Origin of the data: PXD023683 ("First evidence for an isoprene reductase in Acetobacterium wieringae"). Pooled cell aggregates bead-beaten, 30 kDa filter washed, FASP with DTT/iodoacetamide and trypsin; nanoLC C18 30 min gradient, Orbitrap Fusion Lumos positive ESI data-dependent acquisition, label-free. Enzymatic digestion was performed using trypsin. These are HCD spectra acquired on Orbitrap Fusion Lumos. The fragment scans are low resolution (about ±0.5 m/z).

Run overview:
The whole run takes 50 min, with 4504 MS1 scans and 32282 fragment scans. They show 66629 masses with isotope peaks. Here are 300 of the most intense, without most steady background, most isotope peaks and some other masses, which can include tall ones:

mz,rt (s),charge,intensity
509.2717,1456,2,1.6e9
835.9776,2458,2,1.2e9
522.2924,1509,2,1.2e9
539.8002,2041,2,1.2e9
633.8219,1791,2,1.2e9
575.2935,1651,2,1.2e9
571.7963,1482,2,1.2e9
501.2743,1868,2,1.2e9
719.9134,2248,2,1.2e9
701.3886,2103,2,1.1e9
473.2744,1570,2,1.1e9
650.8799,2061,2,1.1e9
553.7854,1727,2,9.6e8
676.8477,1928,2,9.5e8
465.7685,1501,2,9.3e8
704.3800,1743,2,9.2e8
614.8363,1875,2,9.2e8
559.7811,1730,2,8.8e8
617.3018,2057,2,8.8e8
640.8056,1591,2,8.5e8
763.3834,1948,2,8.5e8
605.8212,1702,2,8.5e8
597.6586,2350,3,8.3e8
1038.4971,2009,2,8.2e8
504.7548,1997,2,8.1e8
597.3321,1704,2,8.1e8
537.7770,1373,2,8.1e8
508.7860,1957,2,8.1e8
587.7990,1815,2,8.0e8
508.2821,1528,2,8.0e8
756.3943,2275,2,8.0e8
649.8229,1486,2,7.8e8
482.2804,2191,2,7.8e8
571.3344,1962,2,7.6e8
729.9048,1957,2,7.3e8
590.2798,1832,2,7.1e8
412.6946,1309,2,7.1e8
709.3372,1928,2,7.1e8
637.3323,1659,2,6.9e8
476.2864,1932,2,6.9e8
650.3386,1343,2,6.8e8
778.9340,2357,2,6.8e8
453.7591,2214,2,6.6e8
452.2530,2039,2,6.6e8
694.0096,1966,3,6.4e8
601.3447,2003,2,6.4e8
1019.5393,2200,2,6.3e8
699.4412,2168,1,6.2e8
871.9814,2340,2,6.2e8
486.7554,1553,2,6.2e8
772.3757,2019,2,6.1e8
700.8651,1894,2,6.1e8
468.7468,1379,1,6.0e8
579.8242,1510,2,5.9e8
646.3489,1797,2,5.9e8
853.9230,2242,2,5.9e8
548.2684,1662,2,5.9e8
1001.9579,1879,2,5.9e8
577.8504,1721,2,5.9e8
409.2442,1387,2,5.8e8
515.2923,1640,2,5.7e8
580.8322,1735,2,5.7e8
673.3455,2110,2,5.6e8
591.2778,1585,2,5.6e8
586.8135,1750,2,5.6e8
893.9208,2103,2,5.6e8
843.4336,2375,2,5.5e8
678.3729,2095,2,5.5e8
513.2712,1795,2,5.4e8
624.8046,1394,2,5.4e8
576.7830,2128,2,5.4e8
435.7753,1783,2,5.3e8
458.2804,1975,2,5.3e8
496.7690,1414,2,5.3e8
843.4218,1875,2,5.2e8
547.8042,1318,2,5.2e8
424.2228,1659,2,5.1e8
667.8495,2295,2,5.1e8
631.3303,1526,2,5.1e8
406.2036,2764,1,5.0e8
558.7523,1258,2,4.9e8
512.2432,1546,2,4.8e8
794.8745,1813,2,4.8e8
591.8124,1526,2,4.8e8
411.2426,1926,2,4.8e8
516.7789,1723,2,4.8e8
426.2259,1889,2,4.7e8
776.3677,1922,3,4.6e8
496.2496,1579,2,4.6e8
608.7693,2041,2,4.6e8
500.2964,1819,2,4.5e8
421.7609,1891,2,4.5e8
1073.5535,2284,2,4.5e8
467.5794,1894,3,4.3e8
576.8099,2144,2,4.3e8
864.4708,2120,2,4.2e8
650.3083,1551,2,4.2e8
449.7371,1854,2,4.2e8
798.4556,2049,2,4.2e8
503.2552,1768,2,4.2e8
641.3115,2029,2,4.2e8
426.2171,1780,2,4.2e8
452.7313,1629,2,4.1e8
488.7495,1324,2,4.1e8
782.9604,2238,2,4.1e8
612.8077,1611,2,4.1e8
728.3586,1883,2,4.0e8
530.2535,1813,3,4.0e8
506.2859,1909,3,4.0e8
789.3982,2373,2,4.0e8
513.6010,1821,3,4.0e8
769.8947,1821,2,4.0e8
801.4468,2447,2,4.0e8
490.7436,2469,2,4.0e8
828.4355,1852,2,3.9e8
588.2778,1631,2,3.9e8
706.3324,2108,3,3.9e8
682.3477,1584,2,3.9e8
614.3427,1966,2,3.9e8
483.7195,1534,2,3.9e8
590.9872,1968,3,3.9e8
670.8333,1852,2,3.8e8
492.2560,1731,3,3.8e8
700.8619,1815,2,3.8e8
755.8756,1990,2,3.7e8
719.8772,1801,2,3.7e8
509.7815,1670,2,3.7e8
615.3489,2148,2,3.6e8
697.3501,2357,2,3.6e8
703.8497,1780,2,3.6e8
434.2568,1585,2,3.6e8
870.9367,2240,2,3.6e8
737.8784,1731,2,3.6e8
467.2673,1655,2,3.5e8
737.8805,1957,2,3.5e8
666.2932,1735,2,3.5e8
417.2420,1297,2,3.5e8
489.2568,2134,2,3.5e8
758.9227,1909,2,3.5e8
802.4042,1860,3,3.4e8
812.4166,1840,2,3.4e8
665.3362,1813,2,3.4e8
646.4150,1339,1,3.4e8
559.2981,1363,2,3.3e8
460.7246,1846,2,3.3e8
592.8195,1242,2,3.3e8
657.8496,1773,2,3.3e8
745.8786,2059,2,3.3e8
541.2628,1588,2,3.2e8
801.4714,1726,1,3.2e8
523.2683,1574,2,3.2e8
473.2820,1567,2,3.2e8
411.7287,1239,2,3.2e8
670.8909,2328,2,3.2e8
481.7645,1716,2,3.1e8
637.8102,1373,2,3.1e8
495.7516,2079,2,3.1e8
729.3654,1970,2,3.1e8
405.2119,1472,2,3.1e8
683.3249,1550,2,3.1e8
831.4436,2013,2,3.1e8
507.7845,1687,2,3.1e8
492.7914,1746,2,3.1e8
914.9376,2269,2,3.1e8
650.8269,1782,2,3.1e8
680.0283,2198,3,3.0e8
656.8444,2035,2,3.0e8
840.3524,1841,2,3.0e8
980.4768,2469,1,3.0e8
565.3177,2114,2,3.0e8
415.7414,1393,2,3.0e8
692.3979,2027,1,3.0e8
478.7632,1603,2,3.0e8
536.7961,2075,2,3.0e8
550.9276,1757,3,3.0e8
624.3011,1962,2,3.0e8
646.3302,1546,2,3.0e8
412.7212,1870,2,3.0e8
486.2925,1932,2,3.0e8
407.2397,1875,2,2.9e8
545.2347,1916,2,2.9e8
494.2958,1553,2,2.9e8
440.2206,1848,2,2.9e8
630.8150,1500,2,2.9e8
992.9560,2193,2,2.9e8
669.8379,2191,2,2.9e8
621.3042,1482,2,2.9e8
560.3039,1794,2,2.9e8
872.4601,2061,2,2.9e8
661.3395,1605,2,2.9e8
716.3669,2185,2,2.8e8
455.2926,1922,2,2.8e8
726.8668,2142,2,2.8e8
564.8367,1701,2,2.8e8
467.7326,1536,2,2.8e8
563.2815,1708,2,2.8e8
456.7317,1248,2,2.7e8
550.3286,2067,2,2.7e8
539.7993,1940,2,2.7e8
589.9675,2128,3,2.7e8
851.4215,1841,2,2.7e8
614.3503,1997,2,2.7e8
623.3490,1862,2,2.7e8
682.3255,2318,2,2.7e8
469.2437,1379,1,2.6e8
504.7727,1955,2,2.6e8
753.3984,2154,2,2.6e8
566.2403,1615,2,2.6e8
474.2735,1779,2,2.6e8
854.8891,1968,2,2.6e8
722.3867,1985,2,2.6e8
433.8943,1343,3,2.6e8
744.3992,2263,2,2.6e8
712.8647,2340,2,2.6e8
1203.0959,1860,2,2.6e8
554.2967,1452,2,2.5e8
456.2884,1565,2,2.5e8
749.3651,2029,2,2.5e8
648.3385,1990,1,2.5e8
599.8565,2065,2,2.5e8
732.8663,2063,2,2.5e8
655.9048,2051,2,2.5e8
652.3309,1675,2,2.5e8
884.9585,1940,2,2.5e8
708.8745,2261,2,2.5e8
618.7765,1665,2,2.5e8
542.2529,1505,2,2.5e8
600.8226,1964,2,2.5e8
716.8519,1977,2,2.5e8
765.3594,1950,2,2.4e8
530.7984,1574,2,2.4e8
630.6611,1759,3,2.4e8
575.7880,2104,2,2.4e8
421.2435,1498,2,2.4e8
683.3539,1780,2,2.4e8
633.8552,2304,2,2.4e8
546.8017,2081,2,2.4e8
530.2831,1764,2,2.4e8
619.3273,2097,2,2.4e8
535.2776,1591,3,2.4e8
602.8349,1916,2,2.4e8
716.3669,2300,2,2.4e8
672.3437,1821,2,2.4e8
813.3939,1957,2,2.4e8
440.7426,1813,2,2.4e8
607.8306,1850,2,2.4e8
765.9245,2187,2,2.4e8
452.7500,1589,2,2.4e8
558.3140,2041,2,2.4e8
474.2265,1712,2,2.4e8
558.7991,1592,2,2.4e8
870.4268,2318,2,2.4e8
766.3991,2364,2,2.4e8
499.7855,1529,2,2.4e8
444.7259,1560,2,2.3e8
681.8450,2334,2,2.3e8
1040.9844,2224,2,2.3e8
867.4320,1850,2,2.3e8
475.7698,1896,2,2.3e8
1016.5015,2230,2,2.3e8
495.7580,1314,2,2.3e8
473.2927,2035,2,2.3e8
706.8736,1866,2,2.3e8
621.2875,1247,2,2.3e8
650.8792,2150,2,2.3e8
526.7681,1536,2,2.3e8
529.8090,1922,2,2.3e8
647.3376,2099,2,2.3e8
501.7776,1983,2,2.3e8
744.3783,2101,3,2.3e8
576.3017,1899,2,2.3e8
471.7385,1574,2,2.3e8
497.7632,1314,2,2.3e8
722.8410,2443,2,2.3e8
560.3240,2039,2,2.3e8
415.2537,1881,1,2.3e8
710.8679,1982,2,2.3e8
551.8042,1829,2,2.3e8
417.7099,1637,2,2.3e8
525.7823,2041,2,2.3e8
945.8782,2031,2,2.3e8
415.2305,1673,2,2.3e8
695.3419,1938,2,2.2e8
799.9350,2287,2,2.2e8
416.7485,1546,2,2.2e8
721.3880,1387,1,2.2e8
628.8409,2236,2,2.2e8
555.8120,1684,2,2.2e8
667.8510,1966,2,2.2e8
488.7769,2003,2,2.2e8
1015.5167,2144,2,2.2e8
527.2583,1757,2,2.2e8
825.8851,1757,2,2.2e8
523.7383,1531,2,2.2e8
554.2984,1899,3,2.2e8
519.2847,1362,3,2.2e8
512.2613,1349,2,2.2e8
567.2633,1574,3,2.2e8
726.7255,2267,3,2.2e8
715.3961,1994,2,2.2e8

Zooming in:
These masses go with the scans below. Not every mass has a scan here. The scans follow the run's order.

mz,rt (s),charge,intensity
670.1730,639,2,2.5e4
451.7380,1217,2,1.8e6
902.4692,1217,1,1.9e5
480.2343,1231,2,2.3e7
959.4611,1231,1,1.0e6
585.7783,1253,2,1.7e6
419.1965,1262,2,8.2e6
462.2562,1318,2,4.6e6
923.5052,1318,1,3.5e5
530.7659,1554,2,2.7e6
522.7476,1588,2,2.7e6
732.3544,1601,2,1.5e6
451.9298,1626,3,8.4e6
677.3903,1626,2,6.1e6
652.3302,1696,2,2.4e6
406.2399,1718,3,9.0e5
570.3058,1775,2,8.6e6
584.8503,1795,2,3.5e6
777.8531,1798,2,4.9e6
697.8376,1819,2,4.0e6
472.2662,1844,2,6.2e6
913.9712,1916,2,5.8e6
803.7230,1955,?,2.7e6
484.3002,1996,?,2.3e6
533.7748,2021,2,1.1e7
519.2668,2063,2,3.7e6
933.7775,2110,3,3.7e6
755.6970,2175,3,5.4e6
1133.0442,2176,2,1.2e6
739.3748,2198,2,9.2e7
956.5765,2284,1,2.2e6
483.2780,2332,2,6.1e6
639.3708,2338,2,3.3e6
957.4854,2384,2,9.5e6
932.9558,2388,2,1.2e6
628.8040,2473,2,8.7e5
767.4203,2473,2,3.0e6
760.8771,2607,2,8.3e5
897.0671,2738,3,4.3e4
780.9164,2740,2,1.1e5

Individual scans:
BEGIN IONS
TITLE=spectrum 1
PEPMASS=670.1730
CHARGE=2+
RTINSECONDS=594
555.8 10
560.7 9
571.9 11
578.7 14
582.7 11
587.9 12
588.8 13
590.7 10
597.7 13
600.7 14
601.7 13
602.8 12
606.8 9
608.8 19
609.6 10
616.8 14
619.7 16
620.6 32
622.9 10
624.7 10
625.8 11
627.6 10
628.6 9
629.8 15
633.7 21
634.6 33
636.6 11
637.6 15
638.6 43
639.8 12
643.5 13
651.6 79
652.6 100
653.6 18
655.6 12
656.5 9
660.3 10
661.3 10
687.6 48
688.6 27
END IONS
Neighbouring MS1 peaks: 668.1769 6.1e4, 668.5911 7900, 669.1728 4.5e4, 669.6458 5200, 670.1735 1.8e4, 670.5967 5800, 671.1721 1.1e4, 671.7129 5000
Candidate: not identified

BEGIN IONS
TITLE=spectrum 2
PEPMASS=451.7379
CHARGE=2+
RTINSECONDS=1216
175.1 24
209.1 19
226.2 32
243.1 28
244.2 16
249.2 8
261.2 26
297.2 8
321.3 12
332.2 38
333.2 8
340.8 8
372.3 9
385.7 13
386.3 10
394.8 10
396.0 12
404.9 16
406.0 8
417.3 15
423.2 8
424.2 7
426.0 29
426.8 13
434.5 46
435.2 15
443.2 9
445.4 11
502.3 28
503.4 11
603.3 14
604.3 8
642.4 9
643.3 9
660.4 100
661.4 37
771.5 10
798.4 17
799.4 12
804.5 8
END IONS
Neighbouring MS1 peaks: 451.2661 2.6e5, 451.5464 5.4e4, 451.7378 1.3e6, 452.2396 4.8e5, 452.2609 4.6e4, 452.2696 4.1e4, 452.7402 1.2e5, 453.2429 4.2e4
Candidate: NQGTGIANK (0.99)
Peaks accounted for: 226.2 b_2-NH3, 243.1 b_2, 261.2 y_2, 332.2 y_3, 394.8 y_8^2, 445.4 y_4, 502.3 y_5, 503.4 y_5 M+1, 603.3 y_6, 642.4 b_7, 643.3 y_7-NH3, 660.4 y_7, 661.4 y_7 M+1, 771.5 y_8-NH3

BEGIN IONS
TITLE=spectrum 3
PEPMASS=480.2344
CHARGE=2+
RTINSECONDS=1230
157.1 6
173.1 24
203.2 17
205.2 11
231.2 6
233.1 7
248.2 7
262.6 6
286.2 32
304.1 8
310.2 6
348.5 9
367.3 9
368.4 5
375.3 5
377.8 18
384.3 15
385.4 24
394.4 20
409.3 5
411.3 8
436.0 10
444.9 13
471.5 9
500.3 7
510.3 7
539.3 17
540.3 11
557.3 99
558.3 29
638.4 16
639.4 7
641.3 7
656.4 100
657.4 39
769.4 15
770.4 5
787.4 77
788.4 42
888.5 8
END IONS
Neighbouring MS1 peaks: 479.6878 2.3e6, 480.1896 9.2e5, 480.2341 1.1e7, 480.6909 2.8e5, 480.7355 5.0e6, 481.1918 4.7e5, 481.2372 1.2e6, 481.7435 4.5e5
Candidate: ATMVGDHTK (0.99)
Peaks accounted for: 173.1 b_2, 231.2 y_2-NH3, 248.2 y_2, 286.2 b_3-H2O, 304.1 b_3, 367.3 y_3-H2O, 375.3 a_4, 385.4 y_3, 394.4 y_7^2, 436.0 y_8-H2O^2, 444.9 y_8^2, 471.5 prec-H2O^2, 500.3 y_4, 539.3 y_5-H2O, 557.3 y_5, 558.3 y_5 M+1, 638.4 y_6-H2O, 656.4 y_6, 657.4 y_6 M+1, 769.4 y_7-H2O, 787.4 y_7, 788.4 y_7 M+1, 888.5 y_8

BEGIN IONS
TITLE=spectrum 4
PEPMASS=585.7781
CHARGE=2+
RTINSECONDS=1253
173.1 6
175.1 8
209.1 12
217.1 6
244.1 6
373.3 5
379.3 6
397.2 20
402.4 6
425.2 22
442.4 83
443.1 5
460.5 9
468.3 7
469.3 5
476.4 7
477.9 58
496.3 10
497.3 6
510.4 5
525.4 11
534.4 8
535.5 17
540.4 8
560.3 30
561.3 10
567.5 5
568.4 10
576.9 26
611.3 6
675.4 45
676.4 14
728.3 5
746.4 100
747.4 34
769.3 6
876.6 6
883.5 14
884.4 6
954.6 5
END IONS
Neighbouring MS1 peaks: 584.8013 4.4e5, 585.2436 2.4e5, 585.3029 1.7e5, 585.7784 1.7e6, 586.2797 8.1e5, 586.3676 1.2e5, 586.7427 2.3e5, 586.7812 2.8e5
Candidate: TDAHADSAINR (0.99)
Peaks accounted for: 175.1 y_1, 217.1 b_2, 397.2 a_4, 402.4 y_3, 425.2 b_4, 442.4 y_8^2, 468.3 a_5, 477.9 y_9^2, 496.3 b_5, 535.5 y_10^2, 560.3 y_5, 561.3 y_5 M+1, 576.9 prec-H2O^2, 611.3 b_6, 675.4 y_6, 676.4 y_6 M+1, 728.3 y_7-H2O, 746.4 y_7, 747.4 y_7 M+1, 769.3 b_8, 883.5 y_8, 884.4 y_8 M+1, 954.6 y_9

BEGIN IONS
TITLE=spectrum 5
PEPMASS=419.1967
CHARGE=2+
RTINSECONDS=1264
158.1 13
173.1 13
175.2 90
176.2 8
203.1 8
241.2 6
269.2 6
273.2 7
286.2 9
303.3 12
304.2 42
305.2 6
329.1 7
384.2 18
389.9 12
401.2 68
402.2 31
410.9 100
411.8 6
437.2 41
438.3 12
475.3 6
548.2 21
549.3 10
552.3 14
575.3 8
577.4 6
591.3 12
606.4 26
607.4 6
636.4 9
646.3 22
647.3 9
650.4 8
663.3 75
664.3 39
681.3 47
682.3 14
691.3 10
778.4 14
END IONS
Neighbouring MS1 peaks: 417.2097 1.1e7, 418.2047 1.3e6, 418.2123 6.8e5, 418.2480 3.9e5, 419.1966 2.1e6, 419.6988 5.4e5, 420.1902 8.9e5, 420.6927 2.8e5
Candidate: no peptide assigned

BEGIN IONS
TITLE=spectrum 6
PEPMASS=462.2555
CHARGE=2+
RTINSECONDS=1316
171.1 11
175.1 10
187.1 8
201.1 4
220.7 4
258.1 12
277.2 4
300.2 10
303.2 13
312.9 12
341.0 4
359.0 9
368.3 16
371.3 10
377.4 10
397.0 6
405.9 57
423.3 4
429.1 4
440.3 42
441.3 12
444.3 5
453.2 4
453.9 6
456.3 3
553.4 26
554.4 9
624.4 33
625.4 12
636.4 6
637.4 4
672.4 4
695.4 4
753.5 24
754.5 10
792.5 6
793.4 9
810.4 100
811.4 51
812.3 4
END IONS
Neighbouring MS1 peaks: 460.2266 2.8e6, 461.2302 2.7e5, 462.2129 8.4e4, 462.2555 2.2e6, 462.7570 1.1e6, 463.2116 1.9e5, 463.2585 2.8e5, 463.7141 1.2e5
Candidate: IGEAIHQR (0.99)
Peaks accounted for: 171.1 b_2, 175.1 y_1, 277.2 y_4^2, 300.2 b_3, 303.2 y_2, 312.9 y_5^2, 368.3 y_6-H2O^2, 371.3 b_4, 377.4 y_6^2, 405.9 y_7^2, 423.3 y_3-NH3, 440.3 y_3, 441.3 y_3 M+1, 456.3 a_5, 553.4 y_4, 554.4 y_4 M+1, 624.4 y_5, 625.4 y_5 M+1, 753.5 y_6, 754.5 y_6 M+1, 792.5 y_7-H2O, 793.4 y_7-NH3, 810.4 y_7, 811.4 y_7 M+1

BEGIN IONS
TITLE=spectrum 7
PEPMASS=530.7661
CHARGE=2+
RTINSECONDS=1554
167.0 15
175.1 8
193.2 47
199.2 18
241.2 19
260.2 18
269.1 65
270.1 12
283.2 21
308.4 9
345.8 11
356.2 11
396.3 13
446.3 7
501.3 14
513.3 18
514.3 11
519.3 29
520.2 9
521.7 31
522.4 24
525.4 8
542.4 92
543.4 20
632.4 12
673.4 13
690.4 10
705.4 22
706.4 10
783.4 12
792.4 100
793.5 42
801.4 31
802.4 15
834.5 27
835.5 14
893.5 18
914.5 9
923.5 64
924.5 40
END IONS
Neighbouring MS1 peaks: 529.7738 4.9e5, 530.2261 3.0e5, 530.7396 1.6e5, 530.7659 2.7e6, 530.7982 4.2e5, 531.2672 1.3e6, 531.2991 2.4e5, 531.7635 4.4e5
Candidate: HMSYPGQLK (0.99)
Peaks accounted for: 241.2 a_2, 260.2 y_2, 269.1 b_2, 356.2 b_3, 501.3 b_4-H2O, 519.3 b_4, 520.2 b_4 M+1, 521.7 prec-H2O^2, 525.4 y_5-NH3, 542.4 y_5, 543.4 y_5 M+1, 673.4 b_6, 705.4 y_6, 706.4 y_6 M+1, 783.4 b_7-H2O, 792.4 y_7, 793.5 y_7 M+1, 801.4 b_7, 802.4 b_7 M+1, 914.5 b_8, 923.5 y_8, 924.5 y_8 M+1

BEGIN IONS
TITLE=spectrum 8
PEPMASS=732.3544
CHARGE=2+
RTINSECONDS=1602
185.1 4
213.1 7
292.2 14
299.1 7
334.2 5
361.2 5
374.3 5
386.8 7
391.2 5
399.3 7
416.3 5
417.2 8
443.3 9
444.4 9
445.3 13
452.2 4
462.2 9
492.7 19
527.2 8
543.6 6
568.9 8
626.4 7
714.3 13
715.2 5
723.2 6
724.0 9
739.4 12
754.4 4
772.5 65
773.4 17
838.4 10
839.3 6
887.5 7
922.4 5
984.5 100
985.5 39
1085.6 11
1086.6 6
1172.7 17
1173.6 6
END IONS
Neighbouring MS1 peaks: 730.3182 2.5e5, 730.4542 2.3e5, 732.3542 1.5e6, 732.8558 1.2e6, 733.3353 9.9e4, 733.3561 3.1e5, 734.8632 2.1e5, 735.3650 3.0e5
Candidate: AGYSTPDPTEAQVK (0.99)
Peaks accounted for: 292.2 b_3, 361.2 b_4-H2O, 374.3 y_3, 386.8 y_7^2, 445.3 y_4, 452.2 a_5, 462.2 b_5-H2O, 492.7 y_9^2, 754.4 y_7-H2O, 772.5 y_7, 773.4 y_7 M+1, 887.5 y_8, 984.5 y_9, 985.5 y_9 M+1, 1085.6 y_10, 1086.6 y_10 M+1, 1172.7 y_11, 1173.6 y_11 M+1

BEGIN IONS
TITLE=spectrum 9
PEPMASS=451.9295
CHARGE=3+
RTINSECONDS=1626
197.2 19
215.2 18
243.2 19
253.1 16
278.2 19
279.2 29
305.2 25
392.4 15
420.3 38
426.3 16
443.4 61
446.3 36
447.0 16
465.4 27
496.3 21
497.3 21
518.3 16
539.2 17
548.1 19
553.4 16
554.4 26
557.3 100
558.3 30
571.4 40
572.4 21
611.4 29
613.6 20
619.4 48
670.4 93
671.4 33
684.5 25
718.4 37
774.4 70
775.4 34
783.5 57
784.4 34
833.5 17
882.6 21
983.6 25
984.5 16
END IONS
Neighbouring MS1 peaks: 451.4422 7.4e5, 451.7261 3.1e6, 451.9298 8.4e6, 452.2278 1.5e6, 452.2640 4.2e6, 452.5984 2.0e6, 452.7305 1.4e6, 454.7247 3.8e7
Candidate: KLETVILHDGTK (0.99)
Peaks accounted for: 279.2 y_5^2, 305.2 y_3, 392.4 y_7^2, 420.3 y_4, 446.3 prec-H2O^3, 539.2 y_5-H2O, 548.1 y_10-H2O^2, 553.4 b_5-H2O, 557.3 y_5, 558.3 y_5 M+1, 571.4 b_5, 613.6 y_11^2, 670.4 y_6, 671.4 y_6 M+1, 684.5 b_6, 783.5 y_7, 784.4 y_7 M+1, 882.6 y_8, 983.6 y_9, 984.5 y_9 M+1

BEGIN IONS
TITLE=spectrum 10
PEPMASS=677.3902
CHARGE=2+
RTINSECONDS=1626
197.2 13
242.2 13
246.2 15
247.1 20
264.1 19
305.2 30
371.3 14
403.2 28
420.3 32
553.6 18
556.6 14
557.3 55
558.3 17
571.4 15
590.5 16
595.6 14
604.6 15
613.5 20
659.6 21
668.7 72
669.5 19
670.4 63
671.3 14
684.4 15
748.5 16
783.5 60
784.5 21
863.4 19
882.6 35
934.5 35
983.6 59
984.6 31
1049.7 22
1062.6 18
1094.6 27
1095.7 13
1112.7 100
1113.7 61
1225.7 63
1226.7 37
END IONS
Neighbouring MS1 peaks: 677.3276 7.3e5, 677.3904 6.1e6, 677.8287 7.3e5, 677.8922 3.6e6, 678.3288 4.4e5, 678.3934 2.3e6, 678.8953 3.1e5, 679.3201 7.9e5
Same neutral mass as scan 9, in a different charge state and at about the same time. The peaks in common include that scan's y_3, y_4, y_5, y_6, y_7, y_8, y_9 and y_11^2.
Candidate: KLETVILHDGTK (0.99)
Peaks accounted for: 242.2 b_2, 305.2 y_3, 371.3 b_3, 403.2 y_4-NH3, 420.3 y_4, 557.3 y_5, 558.3 y_5 M+1, 571.4 b_5, 604.6 b_11^2 or y_11-H2O^2, 613.5 y_11^2, 668.7 prec-H2O^2, 670.4 y_6, 671.3 y_6 M+1, 684.4 b_6, 783.5 y_7, 784.5 y_7 M+1, 882.6 y_8, 934.5 b_8, 983.6 y_9, 984.6 y_9 M+1, 1049.7 b_9, 1094.6 y_10-H2O, 1095.7 y_10-H2O M+1, 1112.7 y_10, 1113.7 y_10 M+1, 1225.7 y_11, 1226.7 y_11 M+1

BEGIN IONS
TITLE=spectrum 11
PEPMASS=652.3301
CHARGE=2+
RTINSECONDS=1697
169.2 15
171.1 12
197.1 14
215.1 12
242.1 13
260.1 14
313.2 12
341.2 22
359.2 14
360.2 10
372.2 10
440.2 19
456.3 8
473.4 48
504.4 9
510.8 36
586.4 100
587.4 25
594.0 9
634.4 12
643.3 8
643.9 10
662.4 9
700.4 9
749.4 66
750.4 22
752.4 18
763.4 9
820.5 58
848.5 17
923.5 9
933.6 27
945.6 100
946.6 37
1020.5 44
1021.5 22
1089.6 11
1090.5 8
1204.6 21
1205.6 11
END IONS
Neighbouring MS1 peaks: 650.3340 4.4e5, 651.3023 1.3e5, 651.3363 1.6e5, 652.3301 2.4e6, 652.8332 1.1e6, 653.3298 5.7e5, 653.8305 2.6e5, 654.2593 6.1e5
Candidate: VN(deam)GSPVYPGDAVK (0.99)
Peaks accounted for: 197.1 b_2-H2O, 215.1 b_2, 341.2 b_4-H2O, 359.2 b_4, 456.3 b_5, 473.4 y_9^2, 586.4 y_6, 587.4 y_6 M+1, 643.3 prec-H2O^2, 700.4 b_7-H2O, 749.4 y_7, 750.4 y_7 M+1, 848.5 y_8, 945.6 y_9, 946.6 y_9 M+1, 1089.6 y_11, 1090.5 y_11 M+1, 1204.6 y_12, 1205.6 y_12 M+1

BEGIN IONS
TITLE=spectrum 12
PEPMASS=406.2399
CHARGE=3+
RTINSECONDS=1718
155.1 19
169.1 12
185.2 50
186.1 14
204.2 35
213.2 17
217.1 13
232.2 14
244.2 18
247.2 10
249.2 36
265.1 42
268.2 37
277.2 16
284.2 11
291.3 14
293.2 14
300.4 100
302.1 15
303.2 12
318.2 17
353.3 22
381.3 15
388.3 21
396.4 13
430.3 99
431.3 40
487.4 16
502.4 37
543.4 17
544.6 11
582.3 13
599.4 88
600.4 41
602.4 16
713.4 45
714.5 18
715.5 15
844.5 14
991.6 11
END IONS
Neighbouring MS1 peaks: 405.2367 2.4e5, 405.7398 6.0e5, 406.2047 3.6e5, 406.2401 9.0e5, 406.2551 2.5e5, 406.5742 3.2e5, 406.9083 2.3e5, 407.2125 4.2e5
Candidate: KPFELDAIRK (0.99)
Peaks accounted for: 244.2 y_4^2, 302.1 y_5^2, 487.4 y_4, 502.4 b_4, 544.6 y_9^2, 602.4 y_5, 844.5 y_7, 991.6 y_8

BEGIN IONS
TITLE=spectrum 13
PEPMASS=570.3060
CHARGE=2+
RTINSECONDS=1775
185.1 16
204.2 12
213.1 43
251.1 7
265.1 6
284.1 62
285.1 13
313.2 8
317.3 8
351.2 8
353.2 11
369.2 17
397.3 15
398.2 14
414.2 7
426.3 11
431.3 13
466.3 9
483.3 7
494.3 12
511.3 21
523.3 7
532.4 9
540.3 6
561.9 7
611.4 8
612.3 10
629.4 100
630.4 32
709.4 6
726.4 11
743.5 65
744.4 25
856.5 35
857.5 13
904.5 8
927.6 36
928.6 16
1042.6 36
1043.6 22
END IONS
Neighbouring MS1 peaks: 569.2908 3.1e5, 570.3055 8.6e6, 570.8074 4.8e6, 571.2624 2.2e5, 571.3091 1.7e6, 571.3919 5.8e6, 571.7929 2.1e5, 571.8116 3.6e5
Candidate: PDALNPTNLGK (0.99)
Peaks accounted for: 185.1 a_2, 204.2 y_2, 213.1 b_2, 284.1 b_3, 317.3 y_3, 369.2 a_4, 397.3 b_4, 414.2 y_4-NH3, 431.3 y_4, 483.3 a_5, 494.3 b_5-NH3, 511.3 b_5, 532.4 y_5, 611.4 y_6-H2O, 612.3 y_6-NH3, 629.4 y_6, 630.4 y_6 M+1, 709.4 b_7, 726.4 y_7-NH3, 743.5 y_7, 744.4 y_7 M+1, 856.5 y_8, 857.5 y_8 M+1, 927.6 y_9, 928.6 y_9 M+1, 1042.6 y_10, 1043.6 y_10 M+1

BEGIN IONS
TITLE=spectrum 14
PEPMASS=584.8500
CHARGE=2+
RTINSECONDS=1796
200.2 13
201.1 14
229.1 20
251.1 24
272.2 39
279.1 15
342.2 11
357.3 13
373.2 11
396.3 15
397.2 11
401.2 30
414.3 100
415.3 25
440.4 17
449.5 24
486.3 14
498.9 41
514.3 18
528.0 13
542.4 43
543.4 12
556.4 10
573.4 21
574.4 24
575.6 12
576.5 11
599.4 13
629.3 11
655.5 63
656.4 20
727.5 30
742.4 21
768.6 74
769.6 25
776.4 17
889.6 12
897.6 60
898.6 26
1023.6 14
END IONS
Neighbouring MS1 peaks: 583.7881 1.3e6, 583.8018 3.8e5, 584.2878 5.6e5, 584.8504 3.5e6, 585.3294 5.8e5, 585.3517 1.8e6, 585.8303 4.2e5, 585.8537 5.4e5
Candidate: GDVELLKPGIK (0.99)
Peaks accounted for: 272.2 b_3, 373.2 a_4, 396.3 y_4-H2O, 401.2 b_4, 414.3 y_4, 415.3 y_4 M+1, 449.5 y_8^2, 486.3 a_5, 498.9 y_9^2, 514.3 b_5, 542.4 y_5, 543.4 y_5 M+1, 556.4 y_10^2, 599.4 a_6, 655.5 y_6, 656.4 y_6 M+1, 727.5 a_7, 768.6 y_7, 769.6 y_7 M+1, 897.6 y_8, 898.6 y_8 M+1

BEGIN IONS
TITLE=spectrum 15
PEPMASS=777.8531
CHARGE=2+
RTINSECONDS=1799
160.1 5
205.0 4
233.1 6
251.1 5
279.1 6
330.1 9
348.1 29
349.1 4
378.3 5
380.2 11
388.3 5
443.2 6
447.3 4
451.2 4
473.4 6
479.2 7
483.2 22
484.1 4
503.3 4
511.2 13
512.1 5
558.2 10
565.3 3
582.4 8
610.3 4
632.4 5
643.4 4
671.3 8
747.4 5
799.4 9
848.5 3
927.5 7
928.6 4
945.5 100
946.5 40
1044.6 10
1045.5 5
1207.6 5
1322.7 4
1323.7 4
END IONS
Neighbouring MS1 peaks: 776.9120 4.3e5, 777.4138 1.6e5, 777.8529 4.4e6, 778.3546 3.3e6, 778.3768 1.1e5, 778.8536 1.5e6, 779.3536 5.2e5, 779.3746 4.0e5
Candidate: MTDYVPTDEDLQK (0.99)
Peaks accounted for: 205.0 a_2, 233.1 b_2, 330.1 b_3-H2O, 348.1 b_3, 388.3 y_3, 473.4 y_8^2, 483.2 a_4, 503.3 y_4, 511.2 b_4, 512.1 b_4 M+1, 582.4 a_5, 610.3 b_5, 632.4 y_5, 747.4 y_6, 848.5 y_7, 927.5 y_8-H2O, 945.5 y_8, 946.5 y_8 M+1, 1044.6 y_9, 1045.5 y_9 M+1, 1207.6 y_10, 1322.7 y_11, 1323.7 y_11 M+1

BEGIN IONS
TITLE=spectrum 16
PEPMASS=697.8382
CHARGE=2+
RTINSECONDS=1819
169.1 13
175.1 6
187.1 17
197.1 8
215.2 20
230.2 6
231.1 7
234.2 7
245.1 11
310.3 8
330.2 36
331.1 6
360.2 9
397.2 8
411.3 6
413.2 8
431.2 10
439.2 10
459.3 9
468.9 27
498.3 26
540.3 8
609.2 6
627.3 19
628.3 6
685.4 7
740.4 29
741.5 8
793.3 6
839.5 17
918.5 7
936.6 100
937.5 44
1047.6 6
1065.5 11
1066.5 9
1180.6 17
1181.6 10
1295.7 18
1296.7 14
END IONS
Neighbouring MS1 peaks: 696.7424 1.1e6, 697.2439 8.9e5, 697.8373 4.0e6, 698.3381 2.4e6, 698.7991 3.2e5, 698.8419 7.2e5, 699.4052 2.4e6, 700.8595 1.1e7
Candidate: VDDEPVLETYSK (0.99)
Peaks accounted for: 187.1 a_2, 197.1 b_2-H2O, 215.2 b_2, 234.2 y_2, 330.2 b_3, 397.2 y_3, 411.3 y_7-H2O^2, 431.2 a_4, 459.3 b_4, 468.9 y_8^2, 498.3 y_4, 609.2 y_5-H2O, 627.3 y_5, 628.3 y_5 M+1, 740.4 y_6, 741.5 y_6 M+1, 839.5 y_7, 918.5 y_8-H2O, 936.6 y_8, 937.5 y_8 M+1, 1047.6 y_9-H2O, 1065.5 y_9, 1066.5 y_9 M+1, 1180.6 y_10, 1181.6 y_10 M+1, 1295.7 y_11, 1296.7 y_11 M+1

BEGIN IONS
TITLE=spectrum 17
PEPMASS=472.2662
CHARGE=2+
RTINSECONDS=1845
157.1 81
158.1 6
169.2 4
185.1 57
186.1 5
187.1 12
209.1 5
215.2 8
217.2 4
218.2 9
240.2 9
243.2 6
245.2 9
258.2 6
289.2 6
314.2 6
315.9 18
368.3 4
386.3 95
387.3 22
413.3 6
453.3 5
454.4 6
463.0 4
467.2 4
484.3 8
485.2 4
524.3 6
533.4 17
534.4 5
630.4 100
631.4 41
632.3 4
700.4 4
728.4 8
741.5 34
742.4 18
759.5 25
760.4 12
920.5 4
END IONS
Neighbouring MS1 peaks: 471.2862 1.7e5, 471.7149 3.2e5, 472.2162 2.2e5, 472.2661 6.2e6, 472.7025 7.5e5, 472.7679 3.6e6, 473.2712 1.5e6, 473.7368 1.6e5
Candidate: ALEPFPAAK (0.99)
Peaks accounted for: 157.1 a_2, 185.1 b_2, 218.2 y_2, 289.2 y_3, 314.2 b_3, 315.9 y_6^2, 368.3 y_4-H2O, 386.3 y_4, 387.3 y_4 M+1, 533.4 y_5, 534.4 y_5 M+1, 630.4 y_6, 631.4 y_6 M+1, 759.5 y_7, 760.4 y_7 M+1

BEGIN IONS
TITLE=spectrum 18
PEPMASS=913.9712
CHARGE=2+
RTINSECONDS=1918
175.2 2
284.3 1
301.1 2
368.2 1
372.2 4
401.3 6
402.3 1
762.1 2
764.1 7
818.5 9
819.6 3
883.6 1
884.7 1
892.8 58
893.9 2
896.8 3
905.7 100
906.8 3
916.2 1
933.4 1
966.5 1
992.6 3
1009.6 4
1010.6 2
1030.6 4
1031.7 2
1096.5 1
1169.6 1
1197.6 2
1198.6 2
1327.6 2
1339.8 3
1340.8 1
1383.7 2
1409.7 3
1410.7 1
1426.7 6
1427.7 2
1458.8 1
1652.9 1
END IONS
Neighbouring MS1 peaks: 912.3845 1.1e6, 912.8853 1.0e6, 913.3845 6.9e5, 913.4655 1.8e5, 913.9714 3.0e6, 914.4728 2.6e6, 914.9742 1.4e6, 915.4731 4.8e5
Candidate: (carb)-GAEAVGIRPDSQSDIIR (0.80)
Peaks accounted for: 175.2 y_1, 301.1 b_3, 372.2 b_4, 401.3 y_3, 402.3 y_3 M+1, 764.1 y_14^2, 818.5 y_7, 819.6 y_7 M+1, 992.6 b_10-NH3, 1009.6 b_10, 1010.6 b_10 M+1, 1030.6 y_9, 1031.7 y_9 M+1, 1169.6 y_10-NH3, 1339.8 y_12-NH3, 1340.8 y_12-NH3 M+1, 1409.7 b_14-NH3, 1410.7 b_14-NH3 M+1, 1426.7 b_14, 1427.7 b_14 M+1, 1652.9 b_16

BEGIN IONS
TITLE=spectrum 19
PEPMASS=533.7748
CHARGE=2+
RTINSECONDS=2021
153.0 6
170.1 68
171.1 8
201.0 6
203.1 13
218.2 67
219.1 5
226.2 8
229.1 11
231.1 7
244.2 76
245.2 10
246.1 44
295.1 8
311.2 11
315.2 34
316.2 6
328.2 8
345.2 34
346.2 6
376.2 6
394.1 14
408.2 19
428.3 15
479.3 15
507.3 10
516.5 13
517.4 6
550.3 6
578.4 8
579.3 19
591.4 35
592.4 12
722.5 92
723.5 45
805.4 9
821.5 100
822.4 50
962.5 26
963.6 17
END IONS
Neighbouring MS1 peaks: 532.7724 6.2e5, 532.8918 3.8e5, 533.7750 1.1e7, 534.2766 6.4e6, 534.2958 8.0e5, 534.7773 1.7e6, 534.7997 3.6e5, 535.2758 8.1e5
Candidate: NMVMYLAPK (0.99)
Peaks accounted for: 218.2 a_2, 226.2 y_2-H2O, 229.1 b_2-NH3, 244.2 y_2, 246.1 b_2, 315.2 y_3, 328.2 b_3-NH3, 345.2 b_3, 428.3 y_4, 591.4 y_5, 592.4 y_5 M+1, 722.5 y_6, 723.5 y_6 M+1, 805.4 b_7-H2O, 821.5 y_7, 822.4 y_7 M+1

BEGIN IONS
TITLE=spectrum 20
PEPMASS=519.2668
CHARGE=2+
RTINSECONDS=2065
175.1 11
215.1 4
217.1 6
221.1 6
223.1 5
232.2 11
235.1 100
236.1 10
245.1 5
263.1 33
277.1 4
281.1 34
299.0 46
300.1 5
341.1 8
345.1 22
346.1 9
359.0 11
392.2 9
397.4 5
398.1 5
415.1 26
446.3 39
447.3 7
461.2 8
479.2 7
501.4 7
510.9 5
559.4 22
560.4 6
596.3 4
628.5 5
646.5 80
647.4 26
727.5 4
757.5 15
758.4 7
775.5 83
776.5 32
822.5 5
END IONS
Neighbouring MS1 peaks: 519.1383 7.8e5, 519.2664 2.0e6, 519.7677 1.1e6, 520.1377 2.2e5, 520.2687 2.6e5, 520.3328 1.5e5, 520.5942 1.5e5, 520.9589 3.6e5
Candidate: DFESLTLGR (0.99)
Peaks accounted for: 175.1 y_1, 215.1 y_2-NH3, 232.2 y_2, 235.1 a_2, 245.1 b_2-H2O, 263.1 b_2, 345.1 y_3, 392.2 b_3, 446.3 y_4, 447.3 y_4 M+1, 461.2 b_4-H2O, 479.2 b_4, 559.4 y_5, 560.4 y_5 M+1, 628.5 y_6-H2O, 646.5 y_6, 647.4 y_6 M+1, 757.5 y_7-H2O, 775.5 y_7, 776.5 y_7 M+1

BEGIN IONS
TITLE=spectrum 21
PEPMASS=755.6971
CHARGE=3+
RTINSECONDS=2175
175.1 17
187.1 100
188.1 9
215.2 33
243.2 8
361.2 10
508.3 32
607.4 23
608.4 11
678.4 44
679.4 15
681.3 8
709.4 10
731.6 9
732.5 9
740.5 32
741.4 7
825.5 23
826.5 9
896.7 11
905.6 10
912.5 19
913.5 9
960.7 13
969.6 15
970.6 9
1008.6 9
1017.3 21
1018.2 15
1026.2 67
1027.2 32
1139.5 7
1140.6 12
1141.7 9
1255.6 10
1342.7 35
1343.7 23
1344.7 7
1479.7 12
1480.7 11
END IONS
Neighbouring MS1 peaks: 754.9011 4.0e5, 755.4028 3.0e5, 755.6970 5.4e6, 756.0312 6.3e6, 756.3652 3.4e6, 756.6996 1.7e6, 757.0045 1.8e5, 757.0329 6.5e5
Candidate: TILEESLHSDNNSFAVFADR (0.99)
Peaks accounted for: 175.1 y_1, 187.1 a_2, 215.2 b_2, 361.2 y_3, 508.3 y_4, 607.4 y_5, 608.4 y_5 M+1, 678.4 y_6, 679.4 y_6 M+1, 731.6 y_13-H2O^2, 740.5 y_13^2, 825.5 y_7, 826.5 y_7 M+1, 912.5 y_8, 913.5 y_8 M+1, 960.7 y_17-H2O^2, 969.6 y_17^2, 1026.2 y_18^2, 1140.6 y_10, 1141.7 y_10 M+1, 1255.6 y_11, 1342.7 y_12, 1343.7 y_12 M+1, 1479.7 y_13, 1480.7 y_13 M+1

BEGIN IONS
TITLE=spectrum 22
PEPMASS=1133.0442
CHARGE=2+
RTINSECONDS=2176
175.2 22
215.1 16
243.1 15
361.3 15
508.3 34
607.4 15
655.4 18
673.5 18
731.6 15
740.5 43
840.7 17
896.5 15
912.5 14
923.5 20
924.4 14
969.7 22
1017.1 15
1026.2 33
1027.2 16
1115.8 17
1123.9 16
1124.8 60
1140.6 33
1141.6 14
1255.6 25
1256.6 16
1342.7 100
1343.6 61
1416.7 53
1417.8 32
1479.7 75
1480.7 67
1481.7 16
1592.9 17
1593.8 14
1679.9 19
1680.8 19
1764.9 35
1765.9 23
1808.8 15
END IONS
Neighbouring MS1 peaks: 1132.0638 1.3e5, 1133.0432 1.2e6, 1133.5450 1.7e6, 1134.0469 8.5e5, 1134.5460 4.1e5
The same neutral mass as scan 21, in a different charge state and at about the same time. Recurring here: that scan's y_8, y_10, y_11, y_12, y_13, y_13^2, y_17^2 and y_18^2.
Candidate: TILEESLHSDNNSFAVFADR (0.99)
Peaks accounted for: 175.2 y_1, 215.1 b_2, 361.3 y_3, 508.3 y_4, 607.4 y_5, 655.4 b_6-H2O, 673.5 b_6, 740.5 y_13^2, 840.7 y_15^2, 912.5 y_8, 923.5 b_8, 924.4 b_8 M+1, 969.7 y_17^2, 1017.1 y_18-H2O^2, 1026.2 y_18^2, 1123.9 prec-H2O^2, 1140.6 y_10, 1141.6 y_10 M+1, 1255.6 y_11, 1256.6 y_11 M+1, 1342.7 y_12, 1343.6 y_12 M+1, 1479.7 y_13, 1480.7 y_13 M+1, 1592.9 y_14, 1593.8 y_14 M+1, 1679.9 y_15, 1680.8 y_15 M+1, 1808.8 y_16

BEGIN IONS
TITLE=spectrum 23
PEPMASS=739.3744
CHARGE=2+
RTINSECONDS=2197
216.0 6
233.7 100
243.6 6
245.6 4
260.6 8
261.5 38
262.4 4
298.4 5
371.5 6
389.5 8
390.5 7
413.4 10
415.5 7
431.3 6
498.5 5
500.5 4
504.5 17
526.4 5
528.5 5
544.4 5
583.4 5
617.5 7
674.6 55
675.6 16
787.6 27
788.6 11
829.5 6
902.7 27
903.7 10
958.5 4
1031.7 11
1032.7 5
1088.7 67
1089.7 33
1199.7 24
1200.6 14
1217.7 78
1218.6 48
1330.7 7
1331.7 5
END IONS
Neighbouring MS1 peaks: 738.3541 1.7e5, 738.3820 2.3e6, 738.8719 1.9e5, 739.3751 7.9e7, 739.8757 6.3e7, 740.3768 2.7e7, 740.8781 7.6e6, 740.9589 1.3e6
Candidate: FLEGEDIGIDELK (0.99)
Peaks accounted for: 260.6 y_2, 261.5 b_2, 371.5 y_3-H2O, 389.5 y_3, 504.5 y_4, 617.5 y_5, 674.6 y_6, 675.6 y_6 M+1, 787.6 y_7, 788.6 y_7 M+1, 902.7 y_8, 903.7 y_8 M+1, 1031.7 y_9, 1032.7 y_9 M+1, 1088.7 y_10, 1199.7 y_11-H2O, 1200.6 y_11-H2O M+1, 1217.7 y_11, 1218.6 y_11 M+1, 1330.7 y_12

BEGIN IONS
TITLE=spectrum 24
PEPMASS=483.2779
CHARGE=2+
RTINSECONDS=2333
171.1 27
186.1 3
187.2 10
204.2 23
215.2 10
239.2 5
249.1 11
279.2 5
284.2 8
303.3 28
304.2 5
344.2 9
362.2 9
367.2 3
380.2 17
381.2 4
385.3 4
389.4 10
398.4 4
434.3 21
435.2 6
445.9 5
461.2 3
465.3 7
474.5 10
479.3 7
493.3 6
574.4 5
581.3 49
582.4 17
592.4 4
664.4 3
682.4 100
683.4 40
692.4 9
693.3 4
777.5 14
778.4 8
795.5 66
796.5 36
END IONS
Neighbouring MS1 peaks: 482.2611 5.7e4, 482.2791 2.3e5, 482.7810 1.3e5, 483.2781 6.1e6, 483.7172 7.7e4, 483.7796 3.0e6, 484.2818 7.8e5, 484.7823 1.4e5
Candidate: GLLTFMVGK (0.99)
Peaks accounted for: 171.1 b_2, 186.1 y_2-H2O, 187.2 y_2-NH3, 204.2 y_2, 284.2 b_3, 303.3 y_3, 367.2 b_4-H2O, 385.3 b_4, 389.4 y_7-H2O^2, 398.4 y_7^2, 434.3 y_4, 435.2 y_4 M+1, 474.5 prec-H2O^2, 581.3 y_5, 582.4 y_5 M+1, 664.4 y_6-H2O, 682.4 y_6, 683.4 y_6 M+1, 777.5 y_7-H2O, 795.5 y_7, 796.5 y_7 M+1

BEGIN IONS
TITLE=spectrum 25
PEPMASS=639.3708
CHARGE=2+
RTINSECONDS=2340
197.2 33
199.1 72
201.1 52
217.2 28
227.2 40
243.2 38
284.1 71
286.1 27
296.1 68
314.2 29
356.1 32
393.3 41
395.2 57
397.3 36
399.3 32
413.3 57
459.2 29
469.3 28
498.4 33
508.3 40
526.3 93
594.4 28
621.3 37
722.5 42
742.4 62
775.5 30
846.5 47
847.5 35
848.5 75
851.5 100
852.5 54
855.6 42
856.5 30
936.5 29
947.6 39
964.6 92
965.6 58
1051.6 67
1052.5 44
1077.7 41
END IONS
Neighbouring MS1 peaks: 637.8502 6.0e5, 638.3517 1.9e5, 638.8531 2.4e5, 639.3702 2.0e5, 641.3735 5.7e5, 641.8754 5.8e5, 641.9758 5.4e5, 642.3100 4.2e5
Candidate: LSILEETVFVK (0.98)
Peaks accounted for: 201.1 b_2, 286.1 a_3, 314.2 b_3, 393.3 y_3, 722.5 y_6, 851.5 y_7, 852.5 y_7 M+1, 964.6 y_8, 965.6 y_8 M+1, 1077.7 y_9

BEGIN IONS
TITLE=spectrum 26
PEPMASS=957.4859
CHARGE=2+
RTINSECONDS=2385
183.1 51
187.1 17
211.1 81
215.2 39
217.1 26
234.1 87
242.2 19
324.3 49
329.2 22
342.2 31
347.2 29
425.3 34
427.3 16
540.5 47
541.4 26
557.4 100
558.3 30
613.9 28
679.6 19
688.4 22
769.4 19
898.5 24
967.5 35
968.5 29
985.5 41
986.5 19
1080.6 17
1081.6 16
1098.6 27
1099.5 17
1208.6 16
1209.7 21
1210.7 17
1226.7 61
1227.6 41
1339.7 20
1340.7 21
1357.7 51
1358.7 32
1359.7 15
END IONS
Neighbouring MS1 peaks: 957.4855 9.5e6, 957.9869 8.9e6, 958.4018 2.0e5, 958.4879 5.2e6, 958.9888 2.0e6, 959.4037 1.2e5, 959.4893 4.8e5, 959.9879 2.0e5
Candidate: LAGLGQNDESLQMPIITN (0.99)
Peaks accounted for: 217.1 y_2-NH3, 234.1 y_2, 242.2 b_3, 329.2 y_3-H2O, 347.2 y_3, 540.5 b_6, 557.4 y_5, 558.3 y_5 M+1, 688.4 y_6, 769.4 b_8, 898.5 b_9, 967.5 b_10-H2O, 985.5 b_10, 986.5 b_10 M+1, 1080.6 b_11-H2O, 1098.6 b_11, 1099.5 b_11 M+1, 1208.6 b_12-H2O, 1209.7 b_12-NH3, 1210.7 b_12-NH3 M+1, 1226.7 b_12, 1227.6 b_12 M+1, 1339.7 b_13-H2O, 1340.7 b_13-NH3, 1357.7 b_13, 1358.7 b_13 M+1

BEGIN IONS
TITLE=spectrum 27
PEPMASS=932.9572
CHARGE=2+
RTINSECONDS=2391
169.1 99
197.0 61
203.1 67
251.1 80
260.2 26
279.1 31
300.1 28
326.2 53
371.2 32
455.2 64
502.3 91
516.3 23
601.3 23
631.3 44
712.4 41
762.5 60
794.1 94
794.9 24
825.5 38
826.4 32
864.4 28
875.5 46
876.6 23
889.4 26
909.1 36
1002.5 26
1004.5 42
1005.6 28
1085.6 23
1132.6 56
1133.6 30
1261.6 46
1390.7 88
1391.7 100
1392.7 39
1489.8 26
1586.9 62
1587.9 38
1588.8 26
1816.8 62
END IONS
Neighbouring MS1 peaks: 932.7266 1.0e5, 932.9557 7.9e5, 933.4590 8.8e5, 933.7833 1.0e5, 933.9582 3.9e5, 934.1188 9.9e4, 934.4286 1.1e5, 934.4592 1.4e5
Candidate: FMPVEEQELMELEIK (0.99)
Peaks accounted for: 251.1 a_2, 260.2 y_2, 279.1 b_2, 502.3 y_4, 631.3 y_5, 762.5 y_6, 794.1 y_13^2, 875.5 y_7, 876.6 y_7 M+1, 1004.5 y_8, 1005.6 y_8 M+1, 1085.6 b_9-H2O, 1132.6 y_9, 1133.6 y_9 M+1, 1261.6 y_10, 1390.7 y_11, 1489.8 y_12, 1586.9 y_13, 1587.9 y_13 M+1

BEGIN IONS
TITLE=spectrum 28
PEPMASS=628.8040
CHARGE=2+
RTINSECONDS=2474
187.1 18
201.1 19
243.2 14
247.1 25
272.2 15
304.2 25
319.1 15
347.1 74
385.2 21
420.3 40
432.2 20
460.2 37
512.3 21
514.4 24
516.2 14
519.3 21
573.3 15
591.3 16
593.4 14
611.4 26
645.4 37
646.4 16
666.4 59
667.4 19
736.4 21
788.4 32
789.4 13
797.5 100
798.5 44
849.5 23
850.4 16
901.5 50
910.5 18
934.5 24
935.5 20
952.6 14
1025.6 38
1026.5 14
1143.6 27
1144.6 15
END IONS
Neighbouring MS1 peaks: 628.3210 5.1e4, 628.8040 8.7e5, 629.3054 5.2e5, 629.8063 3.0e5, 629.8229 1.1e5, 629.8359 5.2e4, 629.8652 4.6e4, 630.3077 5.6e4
Candidate: (carb)-GMDIMFVTTAK (0.80)
Peaks accounted for: 201.1 y_2-NH3, 319.1 a_3 or y_3, 347.1 b_3, 420.3 y_4, 432.2 a_4, 460.2 b_4, 519.3 y_5, 573.3 b_5-H2O, 591.3 b_5, 666.4 y_6, 667.4 y_6 M+1, 797.5 y_7, 798.5 y_7 M+1, 910.5 y_8, 1025.6 y_9, 1026.5 y_9 M+1

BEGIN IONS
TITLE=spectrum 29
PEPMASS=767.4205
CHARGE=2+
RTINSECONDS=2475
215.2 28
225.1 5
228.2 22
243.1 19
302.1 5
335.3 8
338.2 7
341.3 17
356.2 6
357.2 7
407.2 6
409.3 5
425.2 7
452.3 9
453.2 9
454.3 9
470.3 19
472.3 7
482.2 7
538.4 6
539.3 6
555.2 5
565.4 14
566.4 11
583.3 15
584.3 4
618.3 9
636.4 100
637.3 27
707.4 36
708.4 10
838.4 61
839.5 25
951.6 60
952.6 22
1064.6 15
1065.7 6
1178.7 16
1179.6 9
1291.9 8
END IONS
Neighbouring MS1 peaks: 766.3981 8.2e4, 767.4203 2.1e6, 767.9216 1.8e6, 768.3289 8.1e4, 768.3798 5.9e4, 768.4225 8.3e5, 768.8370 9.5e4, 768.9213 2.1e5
Candidate: EILNLIMAPGFSTK (0.99)
Peaks accounted for: 215.2 a_2, 225.1 b_2-H2O, 243.1 b_2, 335.3 y_3, 338.2 b_3-H2O, 356.2 b_3, 452.3 b_4-H2O, 453.2 b_4-NH3, 470.3 b_4, 482.2 y_4, 565.4 b_5-H2O, 583.3 b_5, 584.3 b_5 M+1, 618.3 y_6-H2O, 636.4 y_6, 637.3 y_6 M+1, 707.4 y_7, 708.4 y_7 M+1, 838.4 y_8, 839.5 y_8 M+1, 951.6 y_9, 952.6 y_9 M+1, 1064.6 y_10, 1065.7 y_10 M+1, 1178.7 y_11, 1179.6 y_11 M+1, 1291.9 y_12

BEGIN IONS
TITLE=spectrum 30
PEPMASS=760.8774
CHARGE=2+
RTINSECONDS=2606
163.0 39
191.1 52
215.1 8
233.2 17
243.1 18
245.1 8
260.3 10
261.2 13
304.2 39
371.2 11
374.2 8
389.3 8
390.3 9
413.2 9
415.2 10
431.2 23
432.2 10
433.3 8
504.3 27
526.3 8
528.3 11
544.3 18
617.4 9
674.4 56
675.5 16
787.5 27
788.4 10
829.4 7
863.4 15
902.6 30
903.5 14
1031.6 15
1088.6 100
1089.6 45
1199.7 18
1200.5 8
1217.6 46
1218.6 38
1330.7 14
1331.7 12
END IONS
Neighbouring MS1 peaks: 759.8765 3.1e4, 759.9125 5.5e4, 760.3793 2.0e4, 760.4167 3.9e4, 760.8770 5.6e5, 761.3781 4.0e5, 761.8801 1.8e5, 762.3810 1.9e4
Compared with scan 23, this peptide measures about 43.01 Da heavier. Recurring here: scan 23's y_5, y_6, y_7, y_8, y_9, y_10, y_11 and y_12. Moved by the same mass: that scan's b_2 to 304.2.
Candidate: (carb)-FLEGEDIGIDELK (0.80)
Peaks accounted for: 163.0 a_1, 191.1 b_1, 243.1 y_2-NH3, 260.3 y_2, 304.2 b_2, 371.2 y_3-H2O, 389.3 y_3, 415.2 b_3-H2O, 433.3 b_3, 504.3 y_4, 617.4 y_5, 674.4 y_6, 675.5 y_6 M+1, 787.5 y_7, 788.4 y_7 M+1, 829.4 b_7-H2O, 902.6 y_8, 903.5 y_8 M+1, 1031.6 y_9, 1088.6 y_10, 1089.6 y_10 M+1, 1199.7 y_11-H2O, 1200.5 y_11-H2O M+1, 1217.6 y_11, 1218.6 y_11 M+1, 1330.7 y_12, 1331.7 y_12 M+1

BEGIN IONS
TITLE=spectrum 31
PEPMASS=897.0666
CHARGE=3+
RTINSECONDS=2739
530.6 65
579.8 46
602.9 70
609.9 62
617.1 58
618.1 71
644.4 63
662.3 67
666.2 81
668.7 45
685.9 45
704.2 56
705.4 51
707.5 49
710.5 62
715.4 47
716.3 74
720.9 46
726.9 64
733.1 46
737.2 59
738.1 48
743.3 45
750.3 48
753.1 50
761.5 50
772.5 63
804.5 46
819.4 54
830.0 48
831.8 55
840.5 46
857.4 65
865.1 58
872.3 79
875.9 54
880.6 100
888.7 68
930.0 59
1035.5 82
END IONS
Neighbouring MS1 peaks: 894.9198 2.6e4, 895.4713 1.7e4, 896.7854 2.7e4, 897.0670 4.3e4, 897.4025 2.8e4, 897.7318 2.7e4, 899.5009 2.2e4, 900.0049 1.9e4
Candidate: not identified

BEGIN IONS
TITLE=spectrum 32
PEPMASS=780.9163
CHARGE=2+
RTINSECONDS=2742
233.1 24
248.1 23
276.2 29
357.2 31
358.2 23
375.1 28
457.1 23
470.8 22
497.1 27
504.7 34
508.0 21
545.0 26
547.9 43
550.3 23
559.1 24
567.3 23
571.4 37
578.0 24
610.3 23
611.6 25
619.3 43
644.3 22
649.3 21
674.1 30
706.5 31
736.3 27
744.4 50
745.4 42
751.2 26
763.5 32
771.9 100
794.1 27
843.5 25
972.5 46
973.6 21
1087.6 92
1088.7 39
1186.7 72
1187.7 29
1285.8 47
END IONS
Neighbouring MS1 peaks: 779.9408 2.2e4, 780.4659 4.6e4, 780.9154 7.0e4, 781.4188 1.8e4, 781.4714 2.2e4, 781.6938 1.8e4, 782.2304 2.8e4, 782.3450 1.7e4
Candidate: QFVVDEVLDDLIR (0.95)
Peaks accounted for: 248.1 a_2, 276.2 b_2, 357.2 b_3-H2O, 375.1 b_3, 571.4 b_5-H2O, 744.4 y_6, 771.9 prec-H2O^2, 843.5 y_7, 972.5 y_8, 973.6 y_8 M+1, 1087.6 y_9, 1088.7 y_9 M+1, 1186.7 y_10, 1187.7 y_10 M+1, 1285.8 y_11

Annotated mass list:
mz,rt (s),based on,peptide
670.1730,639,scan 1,no label
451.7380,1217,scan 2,NQGTGIANK
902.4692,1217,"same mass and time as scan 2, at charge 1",NQGTGIANK
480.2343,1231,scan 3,ATMVGDHTK
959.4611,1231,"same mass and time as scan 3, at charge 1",ATMVGDHTK
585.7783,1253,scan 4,TDAHADSAINR
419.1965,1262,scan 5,no label
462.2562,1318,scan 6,IGEAIHQR
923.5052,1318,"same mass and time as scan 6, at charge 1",IGEAIHQR
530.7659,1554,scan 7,HMSYPGQLK
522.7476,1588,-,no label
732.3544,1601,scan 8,AGYSTPDPTEAQVK
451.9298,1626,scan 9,KLETVILHDGTK
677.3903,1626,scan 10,KLETVILHDGTK
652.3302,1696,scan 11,VN(deam)GSPVYPGDAVK
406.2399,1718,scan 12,KPFELDAIRK
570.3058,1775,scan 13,PDALNPTNLGK
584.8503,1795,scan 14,GDVELLKPGIK
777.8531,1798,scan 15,MTDYVPTDEDLQK
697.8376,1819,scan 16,VDDEPVLETYSK
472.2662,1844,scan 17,ALEPFPAAK
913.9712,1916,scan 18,(carb)-GAEAVGIRPDSQSDIIR (uncertain)
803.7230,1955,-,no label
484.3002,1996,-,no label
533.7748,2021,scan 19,NMVMYLAPK
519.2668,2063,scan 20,DFESLTLGR
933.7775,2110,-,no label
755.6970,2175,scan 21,TILEESLHSDNNSFAVFADR
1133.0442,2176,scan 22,TILEESLHSDNNSFAVFADR
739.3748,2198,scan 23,FLEGEDIGIDELK
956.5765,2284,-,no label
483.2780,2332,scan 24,GLLTFMVGK
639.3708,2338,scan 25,LSILEETVFVK
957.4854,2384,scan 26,LAGLGQNDESLQMPIITN
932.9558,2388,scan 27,FMPVEEQELMELEIK
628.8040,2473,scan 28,(carb)-GMDIMFVTTAK (uncertain)
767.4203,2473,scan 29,EILNLIMAPGFSTK
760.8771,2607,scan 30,(carb)-FLEGEDIGIDELK (uncertain)
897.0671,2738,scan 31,no label
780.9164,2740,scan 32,QFVVDEVLDDLIR